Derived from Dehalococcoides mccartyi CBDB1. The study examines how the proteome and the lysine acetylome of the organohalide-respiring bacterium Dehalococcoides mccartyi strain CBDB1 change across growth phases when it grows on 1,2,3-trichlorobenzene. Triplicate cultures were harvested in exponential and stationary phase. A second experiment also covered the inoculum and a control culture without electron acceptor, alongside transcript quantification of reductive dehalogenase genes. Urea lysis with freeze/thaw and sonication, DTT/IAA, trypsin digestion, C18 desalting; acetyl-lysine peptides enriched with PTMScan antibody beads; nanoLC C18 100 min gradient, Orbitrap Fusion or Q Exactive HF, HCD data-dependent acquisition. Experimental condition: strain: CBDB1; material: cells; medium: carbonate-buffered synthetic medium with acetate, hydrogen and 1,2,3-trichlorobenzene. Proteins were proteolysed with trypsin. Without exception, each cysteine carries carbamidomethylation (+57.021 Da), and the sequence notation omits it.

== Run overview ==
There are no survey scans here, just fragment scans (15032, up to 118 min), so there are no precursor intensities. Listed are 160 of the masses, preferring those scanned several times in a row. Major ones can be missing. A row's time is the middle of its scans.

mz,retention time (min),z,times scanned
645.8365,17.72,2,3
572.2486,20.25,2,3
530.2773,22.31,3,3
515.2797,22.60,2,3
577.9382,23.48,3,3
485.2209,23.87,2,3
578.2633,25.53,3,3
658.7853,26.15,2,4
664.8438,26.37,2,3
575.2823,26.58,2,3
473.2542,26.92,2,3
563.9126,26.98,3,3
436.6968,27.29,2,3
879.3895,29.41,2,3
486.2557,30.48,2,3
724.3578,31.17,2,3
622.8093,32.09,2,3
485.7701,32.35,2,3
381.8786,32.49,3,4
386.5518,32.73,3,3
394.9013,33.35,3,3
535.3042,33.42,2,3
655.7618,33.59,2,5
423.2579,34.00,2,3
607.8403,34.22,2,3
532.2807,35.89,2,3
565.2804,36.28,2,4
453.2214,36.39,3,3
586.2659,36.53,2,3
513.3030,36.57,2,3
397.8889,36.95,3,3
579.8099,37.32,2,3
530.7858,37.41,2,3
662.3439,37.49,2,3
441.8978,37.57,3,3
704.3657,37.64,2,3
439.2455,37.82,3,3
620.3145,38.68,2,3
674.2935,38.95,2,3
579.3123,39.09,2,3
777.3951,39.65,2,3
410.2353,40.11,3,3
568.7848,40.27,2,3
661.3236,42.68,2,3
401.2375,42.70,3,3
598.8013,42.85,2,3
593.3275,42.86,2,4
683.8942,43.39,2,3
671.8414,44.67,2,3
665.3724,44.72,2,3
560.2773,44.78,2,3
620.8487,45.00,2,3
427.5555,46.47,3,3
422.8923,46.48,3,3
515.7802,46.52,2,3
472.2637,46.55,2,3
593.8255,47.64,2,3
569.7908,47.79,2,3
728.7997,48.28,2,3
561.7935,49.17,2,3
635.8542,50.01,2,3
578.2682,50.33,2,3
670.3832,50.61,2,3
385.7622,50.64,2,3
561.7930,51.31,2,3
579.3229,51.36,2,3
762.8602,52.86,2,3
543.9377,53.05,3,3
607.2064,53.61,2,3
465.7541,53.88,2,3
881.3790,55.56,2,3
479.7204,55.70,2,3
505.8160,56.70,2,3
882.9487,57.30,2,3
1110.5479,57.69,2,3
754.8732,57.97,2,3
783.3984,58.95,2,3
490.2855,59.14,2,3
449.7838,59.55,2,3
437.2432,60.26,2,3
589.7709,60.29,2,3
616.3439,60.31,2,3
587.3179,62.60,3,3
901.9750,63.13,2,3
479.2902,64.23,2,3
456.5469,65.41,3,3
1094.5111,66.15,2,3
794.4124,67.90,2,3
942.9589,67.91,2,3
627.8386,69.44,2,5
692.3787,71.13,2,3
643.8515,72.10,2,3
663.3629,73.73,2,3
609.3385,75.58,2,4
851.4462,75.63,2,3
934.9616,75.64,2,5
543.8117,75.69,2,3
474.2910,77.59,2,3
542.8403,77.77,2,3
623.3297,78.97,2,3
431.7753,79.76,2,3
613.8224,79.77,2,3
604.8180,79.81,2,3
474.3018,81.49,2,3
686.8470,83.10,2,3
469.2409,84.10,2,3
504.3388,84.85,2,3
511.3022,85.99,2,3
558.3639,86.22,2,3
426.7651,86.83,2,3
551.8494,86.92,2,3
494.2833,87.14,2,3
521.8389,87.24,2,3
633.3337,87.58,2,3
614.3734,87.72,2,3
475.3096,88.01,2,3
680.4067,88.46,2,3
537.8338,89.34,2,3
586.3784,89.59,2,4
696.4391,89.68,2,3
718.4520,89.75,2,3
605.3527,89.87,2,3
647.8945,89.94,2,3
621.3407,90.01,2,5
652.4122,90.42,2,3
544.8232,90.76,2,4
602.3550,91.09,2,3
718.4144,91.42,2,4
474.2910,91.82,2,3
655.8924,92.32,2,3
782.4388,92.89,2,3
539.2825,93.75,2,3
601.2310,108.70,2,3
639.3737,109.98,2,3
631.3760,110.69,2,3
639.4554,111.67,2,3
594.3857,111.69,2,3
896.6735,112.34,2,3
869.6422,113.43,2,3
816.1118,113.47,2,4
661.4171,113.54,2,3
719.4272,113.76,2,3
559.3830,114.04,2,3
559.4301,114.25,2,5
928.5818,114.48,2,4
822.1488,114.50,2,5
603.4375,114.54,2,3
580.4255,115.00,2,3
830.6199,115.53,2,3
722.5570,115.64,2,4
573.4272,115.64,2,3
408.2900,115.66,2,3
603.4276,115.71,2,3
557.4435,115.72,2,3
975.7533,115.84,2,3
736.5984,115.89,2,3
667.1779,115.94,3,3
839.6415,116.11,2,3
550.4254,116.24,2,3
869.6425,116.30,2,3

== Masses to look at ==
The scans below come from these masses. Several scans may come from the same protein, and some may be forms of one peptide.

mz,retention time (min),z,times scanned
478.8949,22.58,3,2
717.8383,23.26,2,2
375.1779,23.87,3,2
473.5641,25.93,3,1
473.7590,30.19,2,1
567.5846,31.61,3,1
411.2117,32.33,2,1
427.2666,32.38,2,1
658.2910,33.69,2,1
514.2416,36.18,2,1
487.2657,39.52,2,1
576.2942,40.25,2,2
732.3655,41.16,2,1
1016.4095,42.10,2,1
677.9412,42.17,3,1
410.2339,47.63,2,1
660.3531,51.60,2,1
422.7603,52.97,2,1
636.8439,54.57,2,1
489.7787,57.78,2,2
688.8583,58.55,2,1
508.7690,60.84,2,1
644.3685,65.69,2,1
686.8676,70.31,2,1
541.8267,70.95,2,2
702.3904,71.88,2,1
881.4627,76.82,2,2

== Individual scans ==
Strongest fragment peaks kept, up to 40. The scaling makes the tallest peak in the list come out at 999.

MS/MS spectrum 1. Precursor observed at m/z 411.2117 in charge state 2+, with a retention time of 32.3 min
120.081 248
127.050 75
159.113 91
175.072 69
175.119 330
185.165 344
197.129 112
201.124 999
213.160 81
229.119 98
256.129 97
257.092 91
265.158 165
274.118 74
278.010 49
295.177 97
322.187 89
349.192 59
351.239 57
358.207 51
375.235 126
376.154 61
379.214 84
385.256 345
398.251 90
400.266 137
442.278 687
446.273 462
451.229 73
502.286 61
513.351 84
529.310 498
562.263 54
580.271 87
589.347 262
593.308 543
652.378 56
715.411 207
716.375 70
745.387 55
Fragment assignments: 175.119 = y1 | 375.235 = y3 | 446.273 = y4 | 593.308 = y5 | 229.119 = b2 | 376.154 = b3 | 358.207 = y3-NH3 | 529.310 = y5-CH4SO | 201.124 = a2 | 379.214 = precursor-CH4SO++
Match: DIM[Oxidation]ASLR [50%]
Source protein: UPF0145 protein cbdbA1711 (cbdbA1711, Q3ZW73), if the peptide is right

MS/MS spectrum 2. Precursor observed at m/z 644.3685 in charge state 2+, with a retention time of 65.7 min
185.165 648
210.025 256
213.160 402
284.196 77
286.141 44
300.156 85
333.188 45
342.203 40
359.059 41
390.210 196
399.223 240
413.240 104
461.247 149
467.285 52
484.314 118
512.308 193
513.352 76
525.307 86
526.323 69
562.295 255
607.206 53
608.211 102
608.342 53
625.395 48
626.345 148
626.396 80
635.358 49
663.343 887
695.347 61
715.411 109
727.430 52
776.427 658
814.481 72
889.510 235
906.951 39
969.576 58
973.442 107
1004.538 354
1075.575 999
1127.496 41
Fragment assignments: 333.188 = y3 | 390.210 = y4 | 461.247 = y5 | 562.295 = y6 | 663.343 = y7 | 776.427 = y8 | 889.510 = y9 | 1004.538 = y10 | 1075.575 = y11 | 213.160 = b2 | 284.196 = b3 | 399.223 = b4 | 512.308 = b5 | 625.395 = b6 | 185.165 = a2 | 484.314 = a5 | 635.358 = precursor-H2O++ | 286.141 = VAD internal | 300.156 = ADL internal | 342.203 = DLL internal | 413.240 = ADLL internal
Match: LVADLLTTAGASR [99%]
Source protein: Ribose-phosphate pyrophosphokinase (prs, A0A916KLY1)

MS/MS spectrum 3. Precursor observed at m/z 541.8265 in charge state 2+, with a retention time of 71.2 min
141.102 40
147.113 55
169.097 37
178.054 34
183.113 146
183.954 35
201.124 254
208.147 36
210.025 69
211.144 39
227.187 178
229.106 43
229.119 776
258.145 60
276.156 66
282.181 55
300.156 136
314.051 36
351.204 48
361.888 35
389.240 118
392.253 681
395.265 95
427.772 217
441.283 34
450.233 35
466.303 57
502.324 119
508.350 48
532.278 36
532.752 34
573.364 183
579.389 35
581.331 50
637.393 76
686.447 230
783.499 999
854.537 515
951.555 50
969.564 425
Fragment assignments: 147.113 = y1 | 276.156 = y2 | 389.240 = y3 | 502.324 = y4 | 573.364 = y5 | 686.447 = y6 | 783.499 = y7 | 392.253 = y7++ | 854.537 = y8 | 427.772 = y8++ | 969.564 = y9 | 229.119 = b2 | 300.156 = b3 | 581.331 = b6 | 258.145 = y2-H2O | 951.555 = y9-H2O | 201.124 = a2 | 141.102 = AP-CO internal | 169.097 = AP internal | 211.144 = PL internal | 282.181 = APL internal | 395.265 = PLAI internal | 508.350 = PLAII internal | 637.393 = PLAIIE internal
Match: LDAPLAIIEK [99%]
Source protein: Ribose-phosphate pyrophosphokinase (prs, A0A916KLY1)

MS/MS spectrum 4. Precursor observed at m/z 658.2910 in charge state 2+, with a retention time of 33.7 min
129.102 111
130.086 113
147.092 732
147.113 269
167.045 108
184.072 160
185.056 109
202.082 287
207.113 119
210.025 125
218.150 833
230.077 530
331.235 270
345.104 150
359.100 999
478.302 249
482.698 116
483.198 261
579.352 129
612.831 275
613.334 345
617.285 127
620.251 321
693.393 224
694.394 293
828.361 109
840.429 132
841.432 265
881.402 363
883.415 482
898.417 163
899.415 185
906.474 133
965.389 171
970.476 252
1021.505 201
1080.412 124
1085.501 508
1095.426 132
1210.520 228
Fragment assignments: 147.113 = y1 | 218.150 = y2 | 331.235 = y3 | 478.302 = y4 | 579.352 = y5 | 693.393 = y6 | 840.429 = y7 | 230.077 = b2 | 345.104 = b3 | 129.102 = y1-H2O | 130.086 = y1-NH3 | 202.082 = a2 | 694.394 = y6 M+1 | 841.432 = y7 M+1
Match: NDDEM[Oxidation]NTFIAK as its M+2 isotope [99%]
Source protein: Iron-sulfur flavoprotein (cbdbA1164, A0A916KMU5)

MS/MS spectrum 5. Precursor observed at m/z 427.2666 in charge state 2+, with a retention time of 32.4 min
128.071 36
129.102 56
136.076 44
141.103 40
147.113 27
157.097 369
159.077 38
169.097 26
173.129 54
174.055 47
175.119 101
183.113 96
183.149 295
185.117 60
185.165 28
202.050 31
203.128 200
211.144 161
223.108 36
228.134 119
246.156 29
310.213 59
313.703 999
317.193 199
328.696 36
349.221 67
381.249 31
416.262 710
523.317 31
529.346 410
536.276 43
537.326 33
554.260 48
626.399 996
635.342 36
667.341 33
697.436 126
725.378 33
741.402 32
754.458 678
Fragment assignments: 175.119 = y1 | 246.156 = y2 | 317.193 = y3 | 416.262 = y4 | 529.346 = y5 | 626.399 = y6 | 313.703 = y6++ | 697.436 = y7 | 349.221 = y7++ | 754.458 = y8 | 157.097 = b2 | 228.134 = b3 | 129.102 = a2 | 141.103 = AP-CO internal | 169.097 = AP internal | 183.149 = PL-CO internal | 211.144 = PL internal | 310.213 = PLV internal | 381.249 = APLV internal
Match: VGAPLVAAR [99%]
Source protein: Iron-sulfur flavoprotein (cbdbA1164, A0A916KMU5)

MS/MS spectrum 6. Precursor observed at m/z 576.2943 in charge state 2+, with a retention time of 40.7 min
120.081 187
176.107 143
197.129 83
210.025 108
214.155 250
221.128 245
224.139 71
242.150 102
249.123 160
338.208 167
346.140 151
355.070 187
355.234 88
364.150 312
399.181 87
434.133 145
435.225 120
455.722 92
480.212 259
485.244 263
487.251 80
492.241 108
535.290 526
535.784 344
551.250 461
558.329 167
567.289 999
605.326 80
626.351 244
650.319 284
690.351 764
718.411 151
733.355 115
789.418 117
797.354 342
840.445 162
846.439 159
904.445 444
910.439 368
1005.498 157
Fragment assignments: 480.212 = y4 | 551.250 = y5 | 650.319 = y6 | 797.354 = y7 | 399.181 = y7++ | 910.439 = y8 | 455.722 = y8++ | 242.150 = b2 | 355.234 = b3 | 487.251 = y5-CH4SO | 733.355 = y7-CH4SO | 846.439 = y8-CH4SO | 224.139 = b2-H2O | 338.208 = b3-NH3 | 485.244 = b4-NH3 | 214.155 = a2 | 567.289 = precursor-H2O++
Match: QLLM[Oxidation]VAGM[Oxidation]EK [99%]
Source protein: Aspartate--tRNA(Asp/Asn) ligase (aspS, Q3ZX84)
Probably mixed in: FTDVPEM[Oxidation]GIK [z=2] - 249.123 = b2 | 364.150 = b3 | 690.351 = y6 | 789.418 = y7 | 904.445 = y8 | 1005.498 = y9

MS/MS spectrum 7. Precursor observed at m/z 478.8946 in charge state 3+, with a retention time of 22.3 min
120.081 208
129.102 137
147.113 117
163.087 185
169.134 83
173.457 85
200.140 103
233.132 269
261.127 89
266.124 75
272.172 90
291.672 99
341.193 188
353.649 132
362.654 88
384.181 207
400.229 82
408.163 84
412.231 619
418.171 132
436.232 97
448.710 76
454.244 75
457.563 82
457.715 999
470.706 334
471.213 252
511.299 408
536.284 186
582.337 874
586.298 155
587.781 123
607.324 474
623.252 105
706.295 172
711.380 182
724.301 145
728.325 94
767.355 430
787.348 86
Fragment assignments: 147.113 = y1 | 341.193 = y3 | 412.231 = y4 | 511.299 = y5 | 582.337 = y6 | 291.672 = y6++ | 711.380 = y7 | 587.781 = y11++ | 261.127 = b2 | 408.163 = b3 | 623.252 = b5 | 724.301 = b6 | 129.102 = y1-H2O | 706.295 = b6-H2O | 233.132 = a2 | 457.563 = precursor-CH4SO+++ | 266.124 = AGH internal
Match: M[Oxidation]IM[Oxidation]TNTEAVAGHK [99%]
Source protein: UPF0145 protein cbdbA1711 (cbdbA1711, Q3ZW73)

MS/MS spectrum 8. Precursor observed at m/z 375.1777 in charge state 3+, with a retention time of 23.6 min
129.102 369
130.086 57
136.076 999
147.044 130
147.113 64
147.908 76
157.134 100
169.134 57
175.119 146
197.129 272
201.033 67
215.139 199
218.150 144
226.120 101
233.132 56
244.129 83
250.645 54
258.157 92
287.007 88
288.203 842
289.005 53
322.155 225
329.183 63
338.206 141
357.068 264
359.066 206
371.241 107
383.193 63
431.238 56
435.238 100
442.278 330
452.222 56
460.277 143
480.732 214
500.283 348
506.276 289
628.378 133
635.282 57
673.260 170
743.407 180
Fragment assignments: 175.119 = y1 | 288.203 = y2 | 500.283 = y4 | 250.645 = y4++ | 628.378 = y5 | 743.407 = y6 | 452.222 = y7++ | 480.732 = y8++ | 244.129 = DK internal | 136.076 = immonium Y
Match: YGCDKPDLR [99%]
Source protein: Aspartate--tRNA(Asp/Asn) ligase (aspS, Q3ZX84)

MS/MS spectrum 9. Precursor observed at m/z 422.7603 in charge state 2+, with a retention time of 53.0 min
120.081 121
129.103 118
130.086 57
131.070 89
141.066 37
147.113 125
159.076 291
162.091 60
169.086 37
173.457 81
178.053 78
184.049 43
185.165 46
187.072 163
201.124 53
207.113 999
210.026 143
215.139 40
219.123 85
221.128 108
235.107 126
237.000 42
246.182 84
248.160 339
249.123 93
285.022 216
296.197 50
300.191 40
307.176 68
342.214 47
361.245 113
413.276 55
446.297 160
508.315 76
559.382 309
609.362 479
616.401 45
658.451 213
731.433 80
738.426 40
Fragment assignments: 147.113 = y1 | 246.182 = y2 | 446.297 = y4 | 559.382 = y5 | 658.451 = y6 | 187.072 = b2 | 129.103 = y1-H2O | 130.086 = y1-NH3 | 215.139 = y4-NH3++ | 159.076 = a2 | 300.191 = VIS internal | 413.276 = VISL internal
Match: DAVISLVK [90%]
Source protein: ABC transporter, permease protein (cbdbA134, A0A916KLN0)

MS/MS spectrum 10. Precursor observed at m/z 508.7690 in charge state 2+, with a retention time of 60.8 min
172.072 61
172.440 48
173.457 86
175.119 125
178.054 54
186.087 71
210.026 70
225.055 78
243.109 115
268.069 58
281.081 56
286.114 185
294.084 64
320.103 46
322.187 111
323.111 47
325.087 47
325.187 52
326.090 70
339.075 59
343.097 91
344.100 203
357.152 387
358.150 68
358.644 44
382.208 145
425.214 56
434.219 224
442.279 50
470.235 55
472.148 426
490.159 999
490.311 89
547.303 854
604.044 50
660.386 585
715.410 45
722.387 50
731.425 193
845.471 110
Fragment assignments: 175.119 = y1 | 434.219 = y3 | 547.303 = y4 | 660.386 = y5 | 731.425 = y6 | 845.471 = y7 | 172.072 = b2 | 286.114 = b3 | 357.152 = b4 | 470.235 = b5 | 322.187 = y5-NH3++ | 186.087 = AN internal
Match: [Carbamyl]-GANAIICVR [85%]
Source protein: UPF0145 protein cbdbA1711 (cbdbA1711, Q3ZW73) (or a close relative)

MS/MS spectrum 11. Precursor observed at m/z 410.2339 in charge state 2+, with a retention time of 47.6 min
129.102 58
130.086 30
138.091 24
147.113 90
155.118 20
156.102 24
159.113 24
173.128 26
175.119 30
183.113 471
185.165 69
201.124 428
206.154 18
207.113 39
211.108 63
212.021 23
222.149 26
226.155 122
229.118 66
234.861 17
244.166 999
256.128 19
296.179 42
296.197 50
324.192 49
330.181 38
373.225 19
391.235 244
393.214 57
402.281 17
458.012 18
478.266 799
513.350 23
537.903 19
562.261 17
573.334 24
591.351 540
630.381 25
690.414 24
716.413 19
Fragment assignments: 147.113 = y1 | 244.166 = y2 | 391.235 = y3 | 478.266 = y4 | 591.351 = y5 | 296.179 = y5++ | 690.414 = y6 | 229.118 = b2 | 129.102 = y1-H2O | 130.086 = y1-NH3 | 226.155 = y2-H2O | 373.225 = y3-H2O | 573.334 = y5-H2O | 211.108 = b2-H2O | 324.192 = b3-H2O | 201.124 = a2
Match: EVISFPK [99%]
Source protein: Aspartate--tRNA(Asp/Asn) ligase (aspS, Q3ZX84)

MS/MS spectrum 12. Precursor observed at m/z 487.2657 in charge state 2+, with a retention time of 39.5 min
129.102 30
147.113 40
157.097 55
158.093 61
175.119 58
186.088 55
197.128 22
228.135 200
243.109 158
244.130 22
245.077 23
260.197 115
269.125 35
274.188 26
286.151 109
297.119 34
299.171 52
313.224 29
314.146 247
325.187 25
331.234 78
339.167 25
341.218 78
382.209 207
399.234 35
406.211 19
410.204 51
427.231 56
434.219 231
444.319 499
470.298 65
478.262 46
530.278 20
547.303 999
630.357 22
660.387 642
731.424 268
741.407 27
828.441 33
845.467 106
Against scan 10, the neutral mass is about 43.01 Da lighter. The peaks in common include scan 10's y1, y3, y4, y5, y6 and y7. Moved by the same mass: scan 10's b3 to 243.109, b4 to 314.146, b5 to 427.231.
Fragment assignments: 175.119 = y1 | 274.188 = y2 | 434.219 = y3 | 547.303 = y4 | 660.387 = y5 | 731.424 = y6 | 845.467 = y7 | 243.109 = b3 | 314.146 = b4 | 427.231 = b5 | 158.093 = y1-NH3 | 530.278 = y4-NH3 | 828.441 = y7-NH3 | 297.119 = b4-NH3 | 410.204 = b5-NH3 | 286.151 = a4 | 399.234 = a5 | 478.262 = precursor-H2O++ | 186.088 = AN internal | 299.171 = NAI internal
Match: GANAIICVR [99%]
Source protein: UPF0145 protein cbdbA1711 (cbdbA1711, Q3ZW73) (or a close relative)

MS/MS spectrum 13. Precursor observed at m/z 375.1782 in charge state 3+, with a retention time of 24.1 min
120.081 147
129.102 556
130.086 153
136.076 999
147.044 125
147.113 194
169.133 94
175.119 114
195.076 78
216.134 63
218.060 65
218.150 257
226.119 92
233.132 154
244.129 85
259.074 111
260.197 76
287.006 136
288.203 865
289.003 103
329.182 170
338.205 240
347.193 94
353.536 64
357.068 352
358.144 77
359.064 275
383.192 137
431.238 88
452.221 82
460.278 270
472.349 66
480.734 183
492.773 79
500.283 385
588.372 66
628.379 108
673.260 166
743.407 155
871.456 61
The same precursor as scan 8. Shared peaks include that scan's y1, y2, y4, y5, y6, y7++ and y8++.
Fragment assignments: 175.119 = y1 | 288.203 = y2 | 500.283 = y4 | 628.379 = y5 | 743.407 = y6 | 452.221 = y7++ | 480.734 = y8++ | 136.076 = immonium Y
Match: YGCDKPDLR [99%]
Source protein: Aspartate--tRNA(Asp/Asn) ligase (aspS, Q3ZX84)

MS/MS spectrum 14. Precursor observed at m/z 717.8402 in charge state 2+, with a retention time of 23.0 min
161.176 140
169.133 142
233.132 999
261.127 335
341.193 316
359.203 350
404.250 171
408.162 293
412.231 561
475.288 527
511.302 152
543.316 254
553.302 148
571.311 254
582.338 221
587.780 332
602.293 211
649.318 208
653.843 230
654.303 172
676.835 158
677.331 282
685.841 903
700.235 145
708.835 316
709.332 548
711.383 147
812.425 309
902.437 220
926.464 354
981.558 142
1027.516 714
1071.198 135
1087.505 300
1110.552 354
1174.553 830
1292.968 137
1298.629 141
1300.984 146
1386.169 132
Same neutral mass as scan 7, at another charge. The peaks in common include scan 7's b2, b3, y3, y4, y5, y6, y7 and y11++.
Fragment assignments: 341.193 = y3 | 412.231 = y4 | 511.302 = y5 | 582.338 = y6 | 711.383 = y7 | 812.425 = y8 | 926.464 = y9 | 1027.516 = y10 | 1174.553 = y11 | 587.780 = y11++ | 261.127 = b2 | 408.162 = b3 | 1110.552 = y11-CH4SO | 233.132 = a2 | 685.841 = precursor-CH4SO++ | 708.835 = precursor-H2O++ | 709.332 = precursor-NH3++
Match: M[Oxidation]IM[Oxidation]TNTEAVAGHK [99%]
Source protein: UPF0145 protein cbdbA1711 (cbdbA1711, Q3ZW73)
Probably mixed in: SLM[Oxidation]GQSNVNEPSR [z=2] - 359.203 = y3 | 602.293 = y5 | 902.437 = y8 | 1087.505 = y10

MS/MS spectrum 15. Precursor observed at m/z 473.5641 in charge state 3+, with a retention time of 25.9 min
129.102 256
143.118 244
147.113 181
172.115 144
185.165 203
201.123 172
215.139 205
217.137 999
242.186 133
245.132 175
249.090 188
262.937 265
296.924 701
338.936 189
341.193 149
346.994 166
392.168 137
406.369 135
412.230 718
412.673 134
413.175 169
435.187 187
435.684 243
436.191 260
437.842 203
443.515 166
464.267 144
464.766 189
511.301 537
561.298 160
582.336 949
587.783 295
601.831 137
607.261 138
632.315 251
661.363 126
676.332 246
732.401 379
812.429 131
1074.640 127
Against scan 7, the neutral mass is about 15.99 Da lighter. Recurring here: scan 7's y1, y3, y4, y5, y6 and y11++. Moved by the same mass: scan 7's b2 to 245.132, b3 to 392.168, b5 to 607.261.
Fragment assignments: 147.113 = y1 | 341.193 = y3 | 412.230 = y4 | 511.301 = y5 | 582.336 = y6 | 812.429 = y8 | 587.783 = y11++ | 245.132 = b2 | 392.168 = b3 | 607.261 = b5 | 129.102 = y1-H2O | 217.137 = a2 | 249.090 = M[Oxidation]T internal
Match: MIM[Oxidation]TNTEAVAGHK [98%]
Source protein: UPF0145 protein cbdbA1711 (cbdbA1711, Q3ZW73)

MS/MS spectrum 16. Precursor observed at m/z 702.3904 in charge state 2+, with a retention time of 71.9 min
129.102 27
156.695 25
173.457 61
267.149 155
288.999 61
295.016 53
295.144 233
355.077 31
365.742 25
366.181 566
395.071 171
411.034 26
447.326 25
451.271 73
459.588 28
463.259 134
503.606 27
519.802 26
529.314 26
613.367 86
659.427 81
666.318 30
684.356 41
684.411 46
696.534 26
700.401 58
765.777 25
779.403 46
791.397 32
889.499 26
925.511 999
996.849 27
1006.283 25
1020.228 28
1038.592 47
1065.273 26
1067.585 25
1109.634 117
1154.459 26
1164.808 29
Fragment assignments: 613.367 = y5 | 700.401 = y6 | 925.511 = y8 | 463.259 = y8++ | 1038.592 = y9 | 519.802 = y9++ | 1109.634 = y10 | 295.144 = b2 | 366.181 = b3 | 129.102 = y1-H2O | 267.149 = a2 | 666.318 = PQSPQQ internal
Match: FFALPQSPQQLK [90%]
Source protein: Aspartate--tRNA(Asp/Asn) ligase (aspS, Q3ZX84)

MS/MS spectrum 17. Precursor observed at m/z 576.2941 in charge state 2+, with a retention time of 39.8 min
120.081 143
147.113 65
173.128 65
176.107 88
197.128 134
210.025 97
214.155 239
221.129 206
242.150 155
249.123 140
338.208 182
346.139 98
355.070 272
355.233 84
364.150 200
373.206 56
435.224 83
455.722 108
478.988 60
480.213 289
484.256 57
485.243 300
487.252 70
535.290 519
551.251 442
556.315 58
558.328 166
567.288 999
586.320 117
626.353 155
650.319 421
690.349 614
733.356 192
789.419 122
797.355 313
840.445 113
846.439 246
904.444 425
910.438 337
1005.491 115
Same precursor as scan 6. Shared peaks include scan 6's b2, b3, y4, y5, y6, y7, y8 and y8++.
Fragment assignments: 147.113 = y1 | 480.213 = y4 | 551.251 = y5 | 650.319 = y6 | 797.355 = y7 | 910.438 = y8 | 455.722 = y8++ | 242.150 = b2 | 355.233 = b3 | 487.252 = y5-CH4SO | 586.320 = y6-CH4SO | 733.356 = y7-CH4SO | 846.439 = y8-CH4SO | 338.208 = b3-NH3 | 484.256 = b4-H2O | 485.243 = b4-NH3 | 214.155 = a2 | 567.288 = precursor-H2O++
Match: QLLM[Oxidation]VAGM[Oxidation]EK [99%]
Source protein: Aspartate--tRNA(Asp/Asn) ligase (aspS, Q3ZX84)
Probably mixed in: FTDVPEM[Oxidation]GIK [z=2] - 249.123 = b2 | 364.150 = b3 | 690.349 = y6 | 789.419 = y7 | 904.444 = y8 | 1005.491 = y9

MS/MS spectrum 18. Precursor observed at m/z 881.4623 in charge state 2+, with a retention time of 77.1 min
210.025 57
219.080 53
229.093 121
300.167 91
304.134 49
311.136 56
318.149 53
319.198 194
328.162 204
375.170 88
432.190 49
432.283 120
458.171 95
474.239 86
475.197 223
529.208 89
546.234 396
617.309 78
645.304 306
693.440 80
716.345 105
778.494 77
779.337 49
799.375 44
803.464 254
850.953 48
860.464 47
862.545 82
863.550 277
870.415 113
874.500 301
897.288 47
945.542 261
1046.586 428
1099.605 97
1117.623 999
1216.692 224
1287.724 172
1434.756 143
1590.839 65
Fragment assignments: nothing assigned
Match: none found

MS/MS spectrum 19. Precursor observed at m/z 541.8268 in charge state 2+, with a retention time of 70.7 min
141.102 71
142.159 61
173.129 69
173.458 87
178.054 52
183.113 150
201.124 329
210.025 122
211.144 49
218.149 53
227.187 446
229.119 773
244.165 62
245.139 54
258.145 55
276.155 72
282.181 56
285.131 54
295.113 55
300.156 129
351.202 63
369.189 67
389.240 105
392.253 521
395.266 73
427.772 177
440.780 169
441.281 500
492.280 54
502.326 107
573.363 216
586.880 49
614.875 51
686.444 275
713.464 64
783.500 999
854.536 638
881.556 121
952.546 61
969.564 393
Same precursor as scan 3. Shared peaks include scan 3's y4, y5, y6, y7, y7++, y8, y8++ and y9.
Fragment assignments: 276.155 = y2 | 389.240 = y3 | 502.326 = y4 | 573.363 = y5 | 686.444 = y6 | 783.500 = y7 | 392.253 = y7++ | 854.536 = y8 | 427.772 = y8++ | 969.564 = y9 | 229.119 = b2 | 300.156 = b3 | 258.145 = y2-H2O | 492.280 = b5-H2O | 201.124 = a2 | 211.144 = PL internal | 282.181 = APL internal | 395.266 = PLAI internal
Match: LDAPLAIIEK [99%]
Source protein: Ribose-phosphate pyrophosphokinase (prs, A0A916KLY1)

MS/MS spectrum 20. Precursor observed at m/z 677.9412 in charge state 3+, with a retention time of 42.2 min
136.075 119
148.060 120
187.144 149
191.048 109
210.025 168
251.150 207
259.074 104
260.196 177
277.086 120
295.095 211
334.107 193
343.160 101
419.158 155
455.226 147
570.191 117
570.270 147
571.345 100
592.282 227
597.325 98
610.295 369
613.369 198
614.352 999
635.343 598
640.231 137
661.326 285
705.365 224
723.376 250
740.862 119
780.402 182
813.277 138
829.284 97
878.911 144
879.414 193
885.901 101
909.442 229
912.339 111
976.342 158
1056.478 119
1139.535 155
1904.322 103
Fragment assignments: 148.060 = y1 | 570.191 = y4 | 813.277 = y6 | 976.342 = y7 | 251.150 = b2 | 610.295 = b6 | 723.376 = b7 | 780.402 = b8 | 909.442 = b9 | 455.226 = b9++ | 1056.478 = b10 | 592.282 = b6-H2O | 705.365 = b7-H2O | 334.107 = GEM[Oxidation] internal | 136.075 = immonium Y
Match: IHTGNSIGEM[Oxidation]YDQM[Dioxidation]QME [50%]; else IHTGNSIGEM[Oxidation]YDQMQM[Dioxidation]E [35%]
Source protein: Ribose-phosphate pyrophosphokinase (prs, A0A916KLY1)

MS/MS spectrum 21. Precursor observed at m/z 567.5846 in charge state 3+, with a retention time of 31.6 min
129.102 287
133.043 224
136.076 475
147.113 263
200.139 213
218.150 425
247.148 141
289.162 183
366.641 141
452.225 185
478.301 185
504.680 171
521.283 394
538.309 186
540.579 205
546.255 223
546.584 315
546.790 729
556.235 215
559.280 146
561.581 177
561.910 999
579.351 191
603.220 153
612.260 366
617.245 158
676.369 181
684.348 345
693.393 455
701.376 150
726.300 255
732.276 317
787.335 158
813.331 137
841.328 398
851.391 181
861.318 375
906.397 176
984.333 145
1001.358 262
Fragment assignments: 147.113 = y1 | 218.150 = y2 | 478.301 = y4 | 579.351 = y5 | 693.393 = y6 | 617.245 = b5 | 732.276 = b6 | 366.641 = b6++ | 861.318 = b7 | 504.680 = b8++ | 129.102 = y1-H2O | 200.139 = y2-H2O | 676.369 = y6-NH3 | 603.220 = b10-H2O++ | 133.043 = a1 | 546.255 = precursor-CH4SO+++ | 561.581 = precursor-H2O+++ | 561.910 = precursor-NH3+++ | 546.584 = precursor-CH4SO+++ M+1
Match: CARNDDEM[Oxidation]NTFIAK [99%]
Source protein: Iron-sulfur flavoprotein (cbdbA1164, A0A916KMU5)

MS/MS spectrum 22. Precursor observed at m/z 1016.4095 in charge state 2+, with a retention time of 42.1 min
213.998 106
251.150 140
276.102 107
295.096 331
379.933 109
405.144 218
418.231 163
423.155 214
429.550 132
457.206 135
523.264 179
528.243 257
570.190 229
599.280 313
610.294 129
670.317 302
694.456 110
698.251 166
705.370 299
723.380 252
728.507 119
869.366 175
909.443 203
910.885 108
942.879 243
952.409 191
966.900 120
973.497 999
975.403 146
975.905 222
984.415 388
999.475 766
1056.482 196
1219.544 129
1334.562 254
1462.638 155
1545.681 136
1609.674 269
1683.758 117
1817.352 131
Fragment assignments: 570.190 = y4 | 698.251 = y5 | 251.150 = b2 | 523.264 = b5 | 610.294 = b6 | 723.380 = b7 | 909.443 = b9 | 1056.482 = b10 | 1219.544 = b11 | 1334.562 = b12 | 1462.638 = b13 | 942.879 = b16++ | 705.370 = b7-H2O | 984.415 = precursor-CH4SO++
Match: IHTGNSIGEM[Oxidation]YDQMQM[Dioxidation]E [50%]; else IHTGNSIGEM[Oxidation]YDQM[Dioxidation]QME [40%]
Source protein: Ribose-phosphate pyrophosphokinase (prs, A0A916KLY1)

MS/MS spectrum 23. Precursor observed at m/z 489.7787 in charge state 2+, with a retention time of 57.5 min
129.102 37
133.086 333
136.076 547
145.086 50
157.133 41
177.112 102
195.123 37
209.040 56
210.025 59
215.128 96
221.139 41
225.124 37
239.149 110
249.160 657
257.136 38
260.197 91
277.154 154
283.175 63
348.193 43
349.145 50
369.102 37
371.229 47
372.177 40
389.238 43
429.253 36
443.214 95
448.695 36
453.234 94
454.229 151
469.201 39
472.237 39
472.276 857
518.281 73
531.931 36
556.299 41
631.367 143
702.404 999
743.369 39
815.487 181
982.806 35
Fragment assignments: 260.197 = y2 | 389.238 = y3 | 518.281 = y4 | 631.367 = y5 | 702.404 = y6 | 815.487 = y7 | 277.154 = b2 | 348.193 = b3 | 129.102 = y1-H2O | 371.229 = y3-H2O | 249.160 = a2 | 372.177 = LEE internal | 443.214 = ALEE internal | 136.076 = immonium Y
Match: YLALEEIK [99%]
Source protein: Aspartate--tRNA(Asp/Asn) ligase (aspS, Q3ZX84)

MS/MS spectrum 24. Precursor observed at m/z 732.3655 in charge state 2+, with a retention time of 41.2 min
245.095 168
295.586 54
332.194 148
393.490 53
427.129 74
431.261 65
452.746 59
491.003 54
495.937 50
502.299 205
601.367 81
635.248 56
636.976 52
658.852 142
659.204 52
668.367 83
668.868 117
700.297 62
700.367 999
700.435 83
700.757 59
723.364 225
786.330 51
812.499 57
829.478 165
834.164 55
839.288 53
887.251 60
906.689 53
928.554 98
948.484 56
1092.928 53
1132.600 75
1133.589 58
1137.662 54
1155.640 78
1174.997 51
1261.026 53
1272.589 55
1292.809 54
Fragment assignments: 332.194 = y3 | 431.261 = y4 | 502.299 = y5 | 601.367 = y6 | 700.435 = y7 | 829.478 = y8 | 928.554 = y9 | 1132.600 = y11 | 658.852 = y13++ | 245.095 = b2 | 635.248 = b6 | 1155.640 = y12-CH4SO | 700.297 = b7-CH4SO | 700.367 = precursor-CH4SO++ | 723.364 = precursor-H2O++
Match: M[Oxidation]PSGM[Oxidation]VEVVAVNAK [99%]
Source protein: Aspartate--tRNA(Asp/Asn) ligase (aspS, Q3ZX84)

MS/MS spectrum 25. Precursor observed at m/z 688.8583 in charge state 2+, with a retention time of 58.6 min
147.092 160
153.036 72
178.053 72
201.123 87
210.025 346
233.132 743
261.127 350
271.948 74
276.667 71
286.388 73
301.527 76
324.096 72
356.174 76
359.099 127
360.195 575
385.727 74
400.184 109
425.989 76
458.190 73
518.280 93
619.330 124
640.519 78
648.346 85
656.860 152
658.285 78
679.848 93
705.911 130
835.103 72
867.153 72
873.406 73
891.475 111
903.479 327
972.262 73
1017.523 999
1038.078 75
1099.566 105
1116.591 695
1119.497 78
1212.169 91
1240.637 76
Fragment assignments: 518.280 = y4 | 619.330 = y5 | 903.479 = y8 | 1017.523 = y9 | 1116.591 = y10 | 261.127 = b2 | 360.195 = b3 | 1099.566 = y10-NH3 | 233.132 = a2 | 656.860 = precursor-CH4SO++ | 679.848 = precursor-H2O++
Match: M[Oxidation]LVNGNLTEELK [90%]
Source protein: Ribose-phosphate pyrophosphokinase (prs, A0A916KLY1)

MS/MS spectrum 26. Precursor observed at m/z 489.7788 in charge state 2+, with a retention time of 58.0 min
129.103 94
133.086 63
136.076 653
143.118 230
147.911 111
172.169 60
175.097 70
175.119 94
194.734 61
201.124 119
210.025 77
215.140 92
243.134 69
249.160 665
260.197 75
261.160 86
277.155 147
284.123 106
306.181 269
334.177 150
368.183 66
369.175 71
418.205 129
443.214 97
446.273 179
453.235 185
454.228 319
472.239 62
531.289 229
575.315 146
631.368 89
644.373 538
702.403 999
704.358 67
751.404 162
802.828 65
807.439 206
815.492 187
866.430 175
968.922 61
Same precursor as scan 23. Shared peaks include scan 23's b2, y2, y5, y6 and y7.
Fragment assignments: 260.197 = y2 | 631.368 = y5 | 702.403 = y6 | 815.492 = y7 | 277.155 = b2 | 129.103 = y1-H2O | 249.160 = a2 | 443.214 = ALEE internal | 136.076 = immonium Y
Match: YLALEEIK [95%]
Source protein: Aspartate--tRNA(Asp/Asn) ligase (aspS, Q3ZX84)

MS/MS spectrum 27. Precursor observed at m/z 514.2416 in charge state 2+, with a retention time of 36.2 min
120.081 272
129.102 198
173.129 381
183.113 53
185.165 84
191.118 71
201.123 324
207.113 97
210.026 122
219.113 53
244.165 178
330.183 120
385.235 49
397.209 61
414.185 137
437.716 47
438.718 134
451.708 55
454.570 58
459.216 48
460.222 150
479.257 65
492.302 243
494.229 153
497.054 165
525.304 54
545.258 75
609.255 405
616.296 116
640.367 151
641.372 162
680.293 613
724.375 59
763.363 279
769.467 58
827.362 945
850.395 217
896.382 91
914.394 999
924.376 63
Fragment assignments: 494.229 = y4 | 609.255 = y5 | 680.293 = y6 | 827.362 = y7 | 414.185 = y7++ | 914.394 = y8 | 201.123 = b2 | 129.102 = y1-H2O | 545.258 = y5-CH4SO | 616.296 = y6-CH4SO | 763.363 = y7-CH4SO | 850.395 = y8-CH4SO | 896.382 = y8-H2O | 183.113 = b2-H2O | 330.183 = b3-H2O | 173.129 = a2 | 191.118 = FA-CO internal | 219.113 = FA internal | 120.081 = immonium F
Match: ISFADAM[Oxidation]EK [99%]
Source protein: Aspartate--tRNA(Asp/Asn) ligase (aspS, Q3ZX84)

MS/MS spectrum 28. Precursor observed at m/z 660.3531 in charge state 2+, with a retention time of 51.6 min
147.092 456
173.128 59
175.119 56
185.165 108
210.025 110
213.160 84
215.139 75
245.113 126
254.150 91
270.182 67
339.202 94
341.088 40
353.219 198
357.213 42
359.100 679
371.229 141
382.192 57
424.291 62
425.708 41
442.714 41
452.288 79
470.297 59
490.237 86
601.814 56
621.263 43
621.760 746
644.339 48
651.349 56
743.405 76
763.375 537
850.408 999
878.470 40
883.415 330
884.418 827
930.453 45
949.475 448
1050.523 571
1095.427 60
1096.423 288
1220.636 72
Fragment assignments: 175.119 = y1 | 763.375 = y6 | 382.192 = y6++ | 850.408 = y7 | 425.708 = y7++ | 949.475 = y8 | 1050.523 = y9 | 1220.636 = y11 | 270.182 = b3 | 371.229 = b4 | 470.297 = b5 | 601.814 = y11-H2O++ | 353.219 = b4-H2O | 452.288 = b5-H2O | 651.349 = precursor-H2O++ | 215.139 = IT internal
Match: VGITVSPQEYAR [99%]
Source protein: Aminoglycoside phosphotransferase domain-containing protein (cbdbA478, A0A916NUJ7)

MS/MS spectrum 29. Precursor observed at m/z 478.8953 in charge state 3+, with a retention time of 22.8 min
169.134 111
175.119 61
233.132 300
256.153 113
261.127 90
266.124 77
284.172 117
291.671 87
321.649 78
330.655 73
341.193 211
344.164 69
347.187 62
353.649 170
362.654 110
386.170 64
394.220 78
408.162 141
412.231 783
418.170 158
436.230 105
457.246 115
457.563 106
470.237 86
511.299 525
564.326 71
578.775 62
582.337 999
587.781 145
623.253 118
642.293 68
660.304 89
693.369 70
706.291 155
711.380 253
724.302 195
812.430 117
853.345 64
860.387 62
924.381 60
Same neutral mass as scan 14, in a different charge state and at about the same time. Shared peaks include scan 14's b3, y3, y4, y5, y6, y7, y8 and y11++.
Fragment assignments: 284.172 = y2 | 341.193 = y3 | 412.231 = y4 | 511.299 = y5 | 256.153 = y5++ | 582.337 = y6 | 291.671 = y6++ | 711.380 = y7 | 812.430 = y8 | 587.781 = y11++ | 261.127 = b2 | 408.162 = b3 | 623.253 = b5 | 724.302 = b6 | 853.345 = b7 | 924.381 = b8 | 394.220 = y4-H2O | 693.369 = y7-H2O | 347.187 = y7-H2O++ | 578.775 = y11-H2O++ | 344.164 = b3-CH4SO | 660.304 = b6-CH4SO | 706.291 = b6-H2O | 860.387 = b8-CH4SO | 233.132 = a2 | 457.563 = precursor-CH4SO+++ | 266.124 = AGH internal
Match: M[Oxidation]IM[Oxidation]TNTEAVAGHK [99%]
Source protein: UPF0145 protein cbdbA1711 (cbdbA1711, Q3ZW73)

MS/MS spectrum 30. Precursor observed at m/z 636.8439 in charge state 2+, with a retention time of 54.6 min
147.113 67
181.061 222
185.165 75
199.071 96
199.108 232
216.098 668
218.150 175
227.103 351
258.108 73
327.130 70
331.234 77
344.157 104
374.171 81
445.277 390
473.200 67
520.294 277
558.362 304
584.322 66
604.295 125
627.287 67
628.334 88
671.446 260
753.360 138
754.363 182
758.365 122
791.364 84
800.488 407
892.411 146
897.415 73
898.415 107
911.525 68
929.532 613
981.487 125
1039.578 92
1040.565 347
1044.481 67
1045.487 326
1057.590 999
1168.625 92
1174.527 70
Fragment assignments: 147.113 = y1 | 218.150 = y2 | 331.234 = y3 | 445.277 = y4 | 558.362 = y5 | 671.446 = y6 | 800.488 = y7 | 929.532 = y8 | 1057.590 = y9 | 216.098 = b2 | 344.157 = b3 | 473.200 = b4 | 911.525 = y8-H2O | 1039.578 = y9-H2O | 1040.565 = y9-NH3 | 520.294 = y9-H2O++ | 1168.625 = y10-NH3 | 584.322 = y10-H2O++ | 199.071 = b2-NH3 | 327.130 = b3-NH3 | 628.334 = precursor-NH3++ | 258.108 = QE internal
Match: SQQEELINLAK [99%]
Source protein: Aspartate--tRNA(Asp/Asn) ligase (aspS, Q3ZX84)
Probably mixed in: PEFGSPFSGM[Oxidation]AK [z=2] - 227.103 = b2 | 374.171 = b3 | 753.360 = y7 | 897.415 = y9 | 1044.481 = y10

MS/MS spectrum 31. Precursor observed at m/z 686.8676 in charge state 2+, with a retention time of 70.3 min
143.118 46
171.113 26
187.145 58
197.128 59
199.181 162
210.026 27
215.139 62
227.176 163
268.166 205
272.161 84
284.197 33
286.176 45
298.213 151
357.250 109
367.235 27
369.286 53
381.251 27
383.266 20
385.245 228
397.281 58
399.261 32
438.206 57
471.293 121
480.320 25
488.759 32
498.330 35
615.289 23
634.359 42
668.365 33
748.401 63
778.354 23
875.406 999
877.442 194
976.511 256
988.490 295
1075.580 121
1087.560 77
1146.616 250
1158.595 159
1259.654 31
Fragment assignments: 615.289 = y5 | 778.354 = y6 | 875.406 = y7 | 438.206 = y7++ | 988.490 = y8 | 1087.560 = y9 | 1158.595 = y10 | 1259.654 = y11 | 215.139 = b2 | 286.176 = b3 | 385.245 = b4 | 498.330 = b5 | 197.128 = b2-H2O | 268.166 = b3-H2O | 367.235 = b4-H2O | 480.320 = b5-H2O | 187.145 = a2 | 357.250 = a4 | 143.118 = AV-CO internal | 171.113 = AV internal | 272.161 = TAV internal | 284.197 = AVL internal | 381.251 = AVLP internal
Match: ITAVLPYYGYGR [99%]
Source protein: Ribose-phosphate pyrophosphokinase (prs, A0A916KLY1)
Probably mixed in: LLAVVENYPNLK [z=2] - 227.176 = b2 | 298.213 = b3 | 397.281 = b4 | 471.293 = y4 | 634.359 = y5 | 748.401 = y6 | 877.442 = y7 | 976.511 = y8 | 1075.580 = y9 | 1146.616 = y10

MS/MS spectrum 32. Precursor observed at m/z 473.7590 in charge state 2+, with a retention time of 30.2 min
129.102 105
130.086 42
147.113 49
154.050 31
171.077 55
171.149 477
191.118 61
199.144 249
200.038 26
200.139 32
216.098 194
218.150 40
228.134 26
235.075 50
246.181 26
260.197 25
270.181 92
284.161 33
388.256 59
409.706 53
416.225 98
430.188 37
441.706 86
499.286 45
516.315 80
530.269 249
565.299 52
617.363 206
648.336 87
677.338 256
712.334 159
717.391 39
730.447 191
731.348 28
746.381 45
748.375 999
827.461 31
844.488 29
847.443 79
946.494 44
Fragment assignments: 416.225 = y4 | 530.269 = y5 | 677.338 = y6 | 748.375 = y7 | 847.443 = y8 | 199.144 = b2 | 270.181 = b3 | 731.348 = y7-NH3 | 171.149 = a2
Match: VVAFNGSPR [99%]
Source protein: Iron-sulfur flavoprotein (cbdbA1164, A0A916KMU5)
Probably mixed in: TNLTQGLAK [z=2] - 147.113 = y1 | 216.098 = b2 | 218.150 = y2 | 388.256 = y4 | 516.315 = y5 | 617.363 = y6 | 730.447 = y7 | 844.488 = y8

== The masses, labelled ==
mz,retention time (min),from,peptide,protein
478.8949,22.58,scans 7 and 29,M[Oxidation]IM[Oxidation]TNTEAVAGHK,cbdbA1711
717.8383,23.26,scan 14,M[Oxidation]IM[Oxidation]TNTEAVAGHK,cbdbA1711
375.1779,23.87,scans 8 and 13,YGCDKPDLR,aspS
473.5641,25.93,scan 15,MIM[Oxidation]TNTEAVAGHK,cbdbA1711
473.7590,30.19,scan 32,VVAFNGSPR,Iron-sulfur flavoprotein (A0A916KMU5)
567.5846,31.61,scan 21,CARNDDEM[Oxidation]NTFIAK,Iron-sulfur flavoprotein (A0A916KMU5)
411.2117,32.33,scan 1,DIM[Oxidation]ASLR (uncertain),"cbdbA1711, if the peptide is right"
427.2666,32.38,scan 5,VGAPLVAAR,Iron-sulfur flavoprotein (A0A916KMU5)
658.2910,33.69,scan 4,NDDEM[Oxidation]NTFIAK as its M+2 isotope,Iron-sulfur flavoprotein (A0A916KMU5)
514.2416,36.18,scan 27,ISFADAM[Oxidation]EK,aspS
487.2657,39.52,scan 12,GANAIICVR,cbdbA1711 (or a close relative)
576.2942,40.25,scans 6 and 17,QLLM[Oxidation]VAGM[Oxidation]EK,aspS
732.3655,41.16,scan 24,M[Oxidation]PSGM[Oxidation]VEVVAVNAK,aspS
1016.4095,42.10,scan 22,IHTGNSIGEM[Oxidation]YDQMQM[Dioxidation]E (site uncertain),prs
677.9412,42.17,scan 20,IHTGNSIGEM[Oxidation]YDQM[Dioxidation]QME (site uncertain),prs
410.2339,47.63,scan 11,EVISFPK,aspS
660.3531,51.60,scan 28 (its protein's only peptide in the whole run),VGITVSPQEYAR,cbdbA478 (rests on one peptide)
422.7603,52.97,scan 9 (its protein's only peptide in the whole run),DAVISLVK,cbdbA134 (rests on one peptide)
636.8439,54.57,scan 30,SQQEELINLAK,aspS
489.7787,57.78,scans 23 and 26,YLALEEIK,aspS
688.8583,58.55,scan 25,M[Oxidation]LVNGNLTEELK,prs
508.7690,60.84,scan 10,[Carbamyl]-GANAIICVR,cbdbA1711 (or a close relative)
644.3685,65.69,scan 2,LVADLLTTAGASR,prs
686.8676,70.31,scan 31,ITAVLPYYGYGR,prs
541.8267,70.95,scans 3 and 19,LDAPLAIIEK,prs
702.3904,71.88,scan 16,FFALPQSPQQLK,aspS
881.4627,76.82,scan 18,unknown,-

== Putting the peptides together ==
- Scans 2, 3, 19, 20, 22, 25 and 31: 5 peptides of Ribose-phosphate pyrophosphokinase (prs, A0A916KLY1). These scans cover residues 1-12, 92-103, 118-130, 190-199 and 308-324 of its 324 residues.
- Scans 4, 5, 21 and 32: 4 peptides of Iron-sulfur flavoprotein (cbdbA1164, A0A916KMU5). These scans cover residues 3-11, 61-74 and 118-126 of its 190 residues.
- Scans 6, 8, 11, 13, 16, 17, 23, 24, 26, 27 and 30: 8 peptides of Aspartate--tRNA(Asp/Asn) ligase (aspS, Q3ZX84). These scans cover residues 88-101, 190-211, 275-292, 336-346, 380-387 and 560-566 of its 598 residues.
- Scans 7, 10, 12, 14, 15 and 29: 2 peptides of UPF0145 protein cbdbA1711 (cbdbA1711, Q3ZW73). These scans cover residues 1-13 and 73-81 of its 104 residues. 1 of the peptides could also come from a close relative. Scan 1 may belong here too.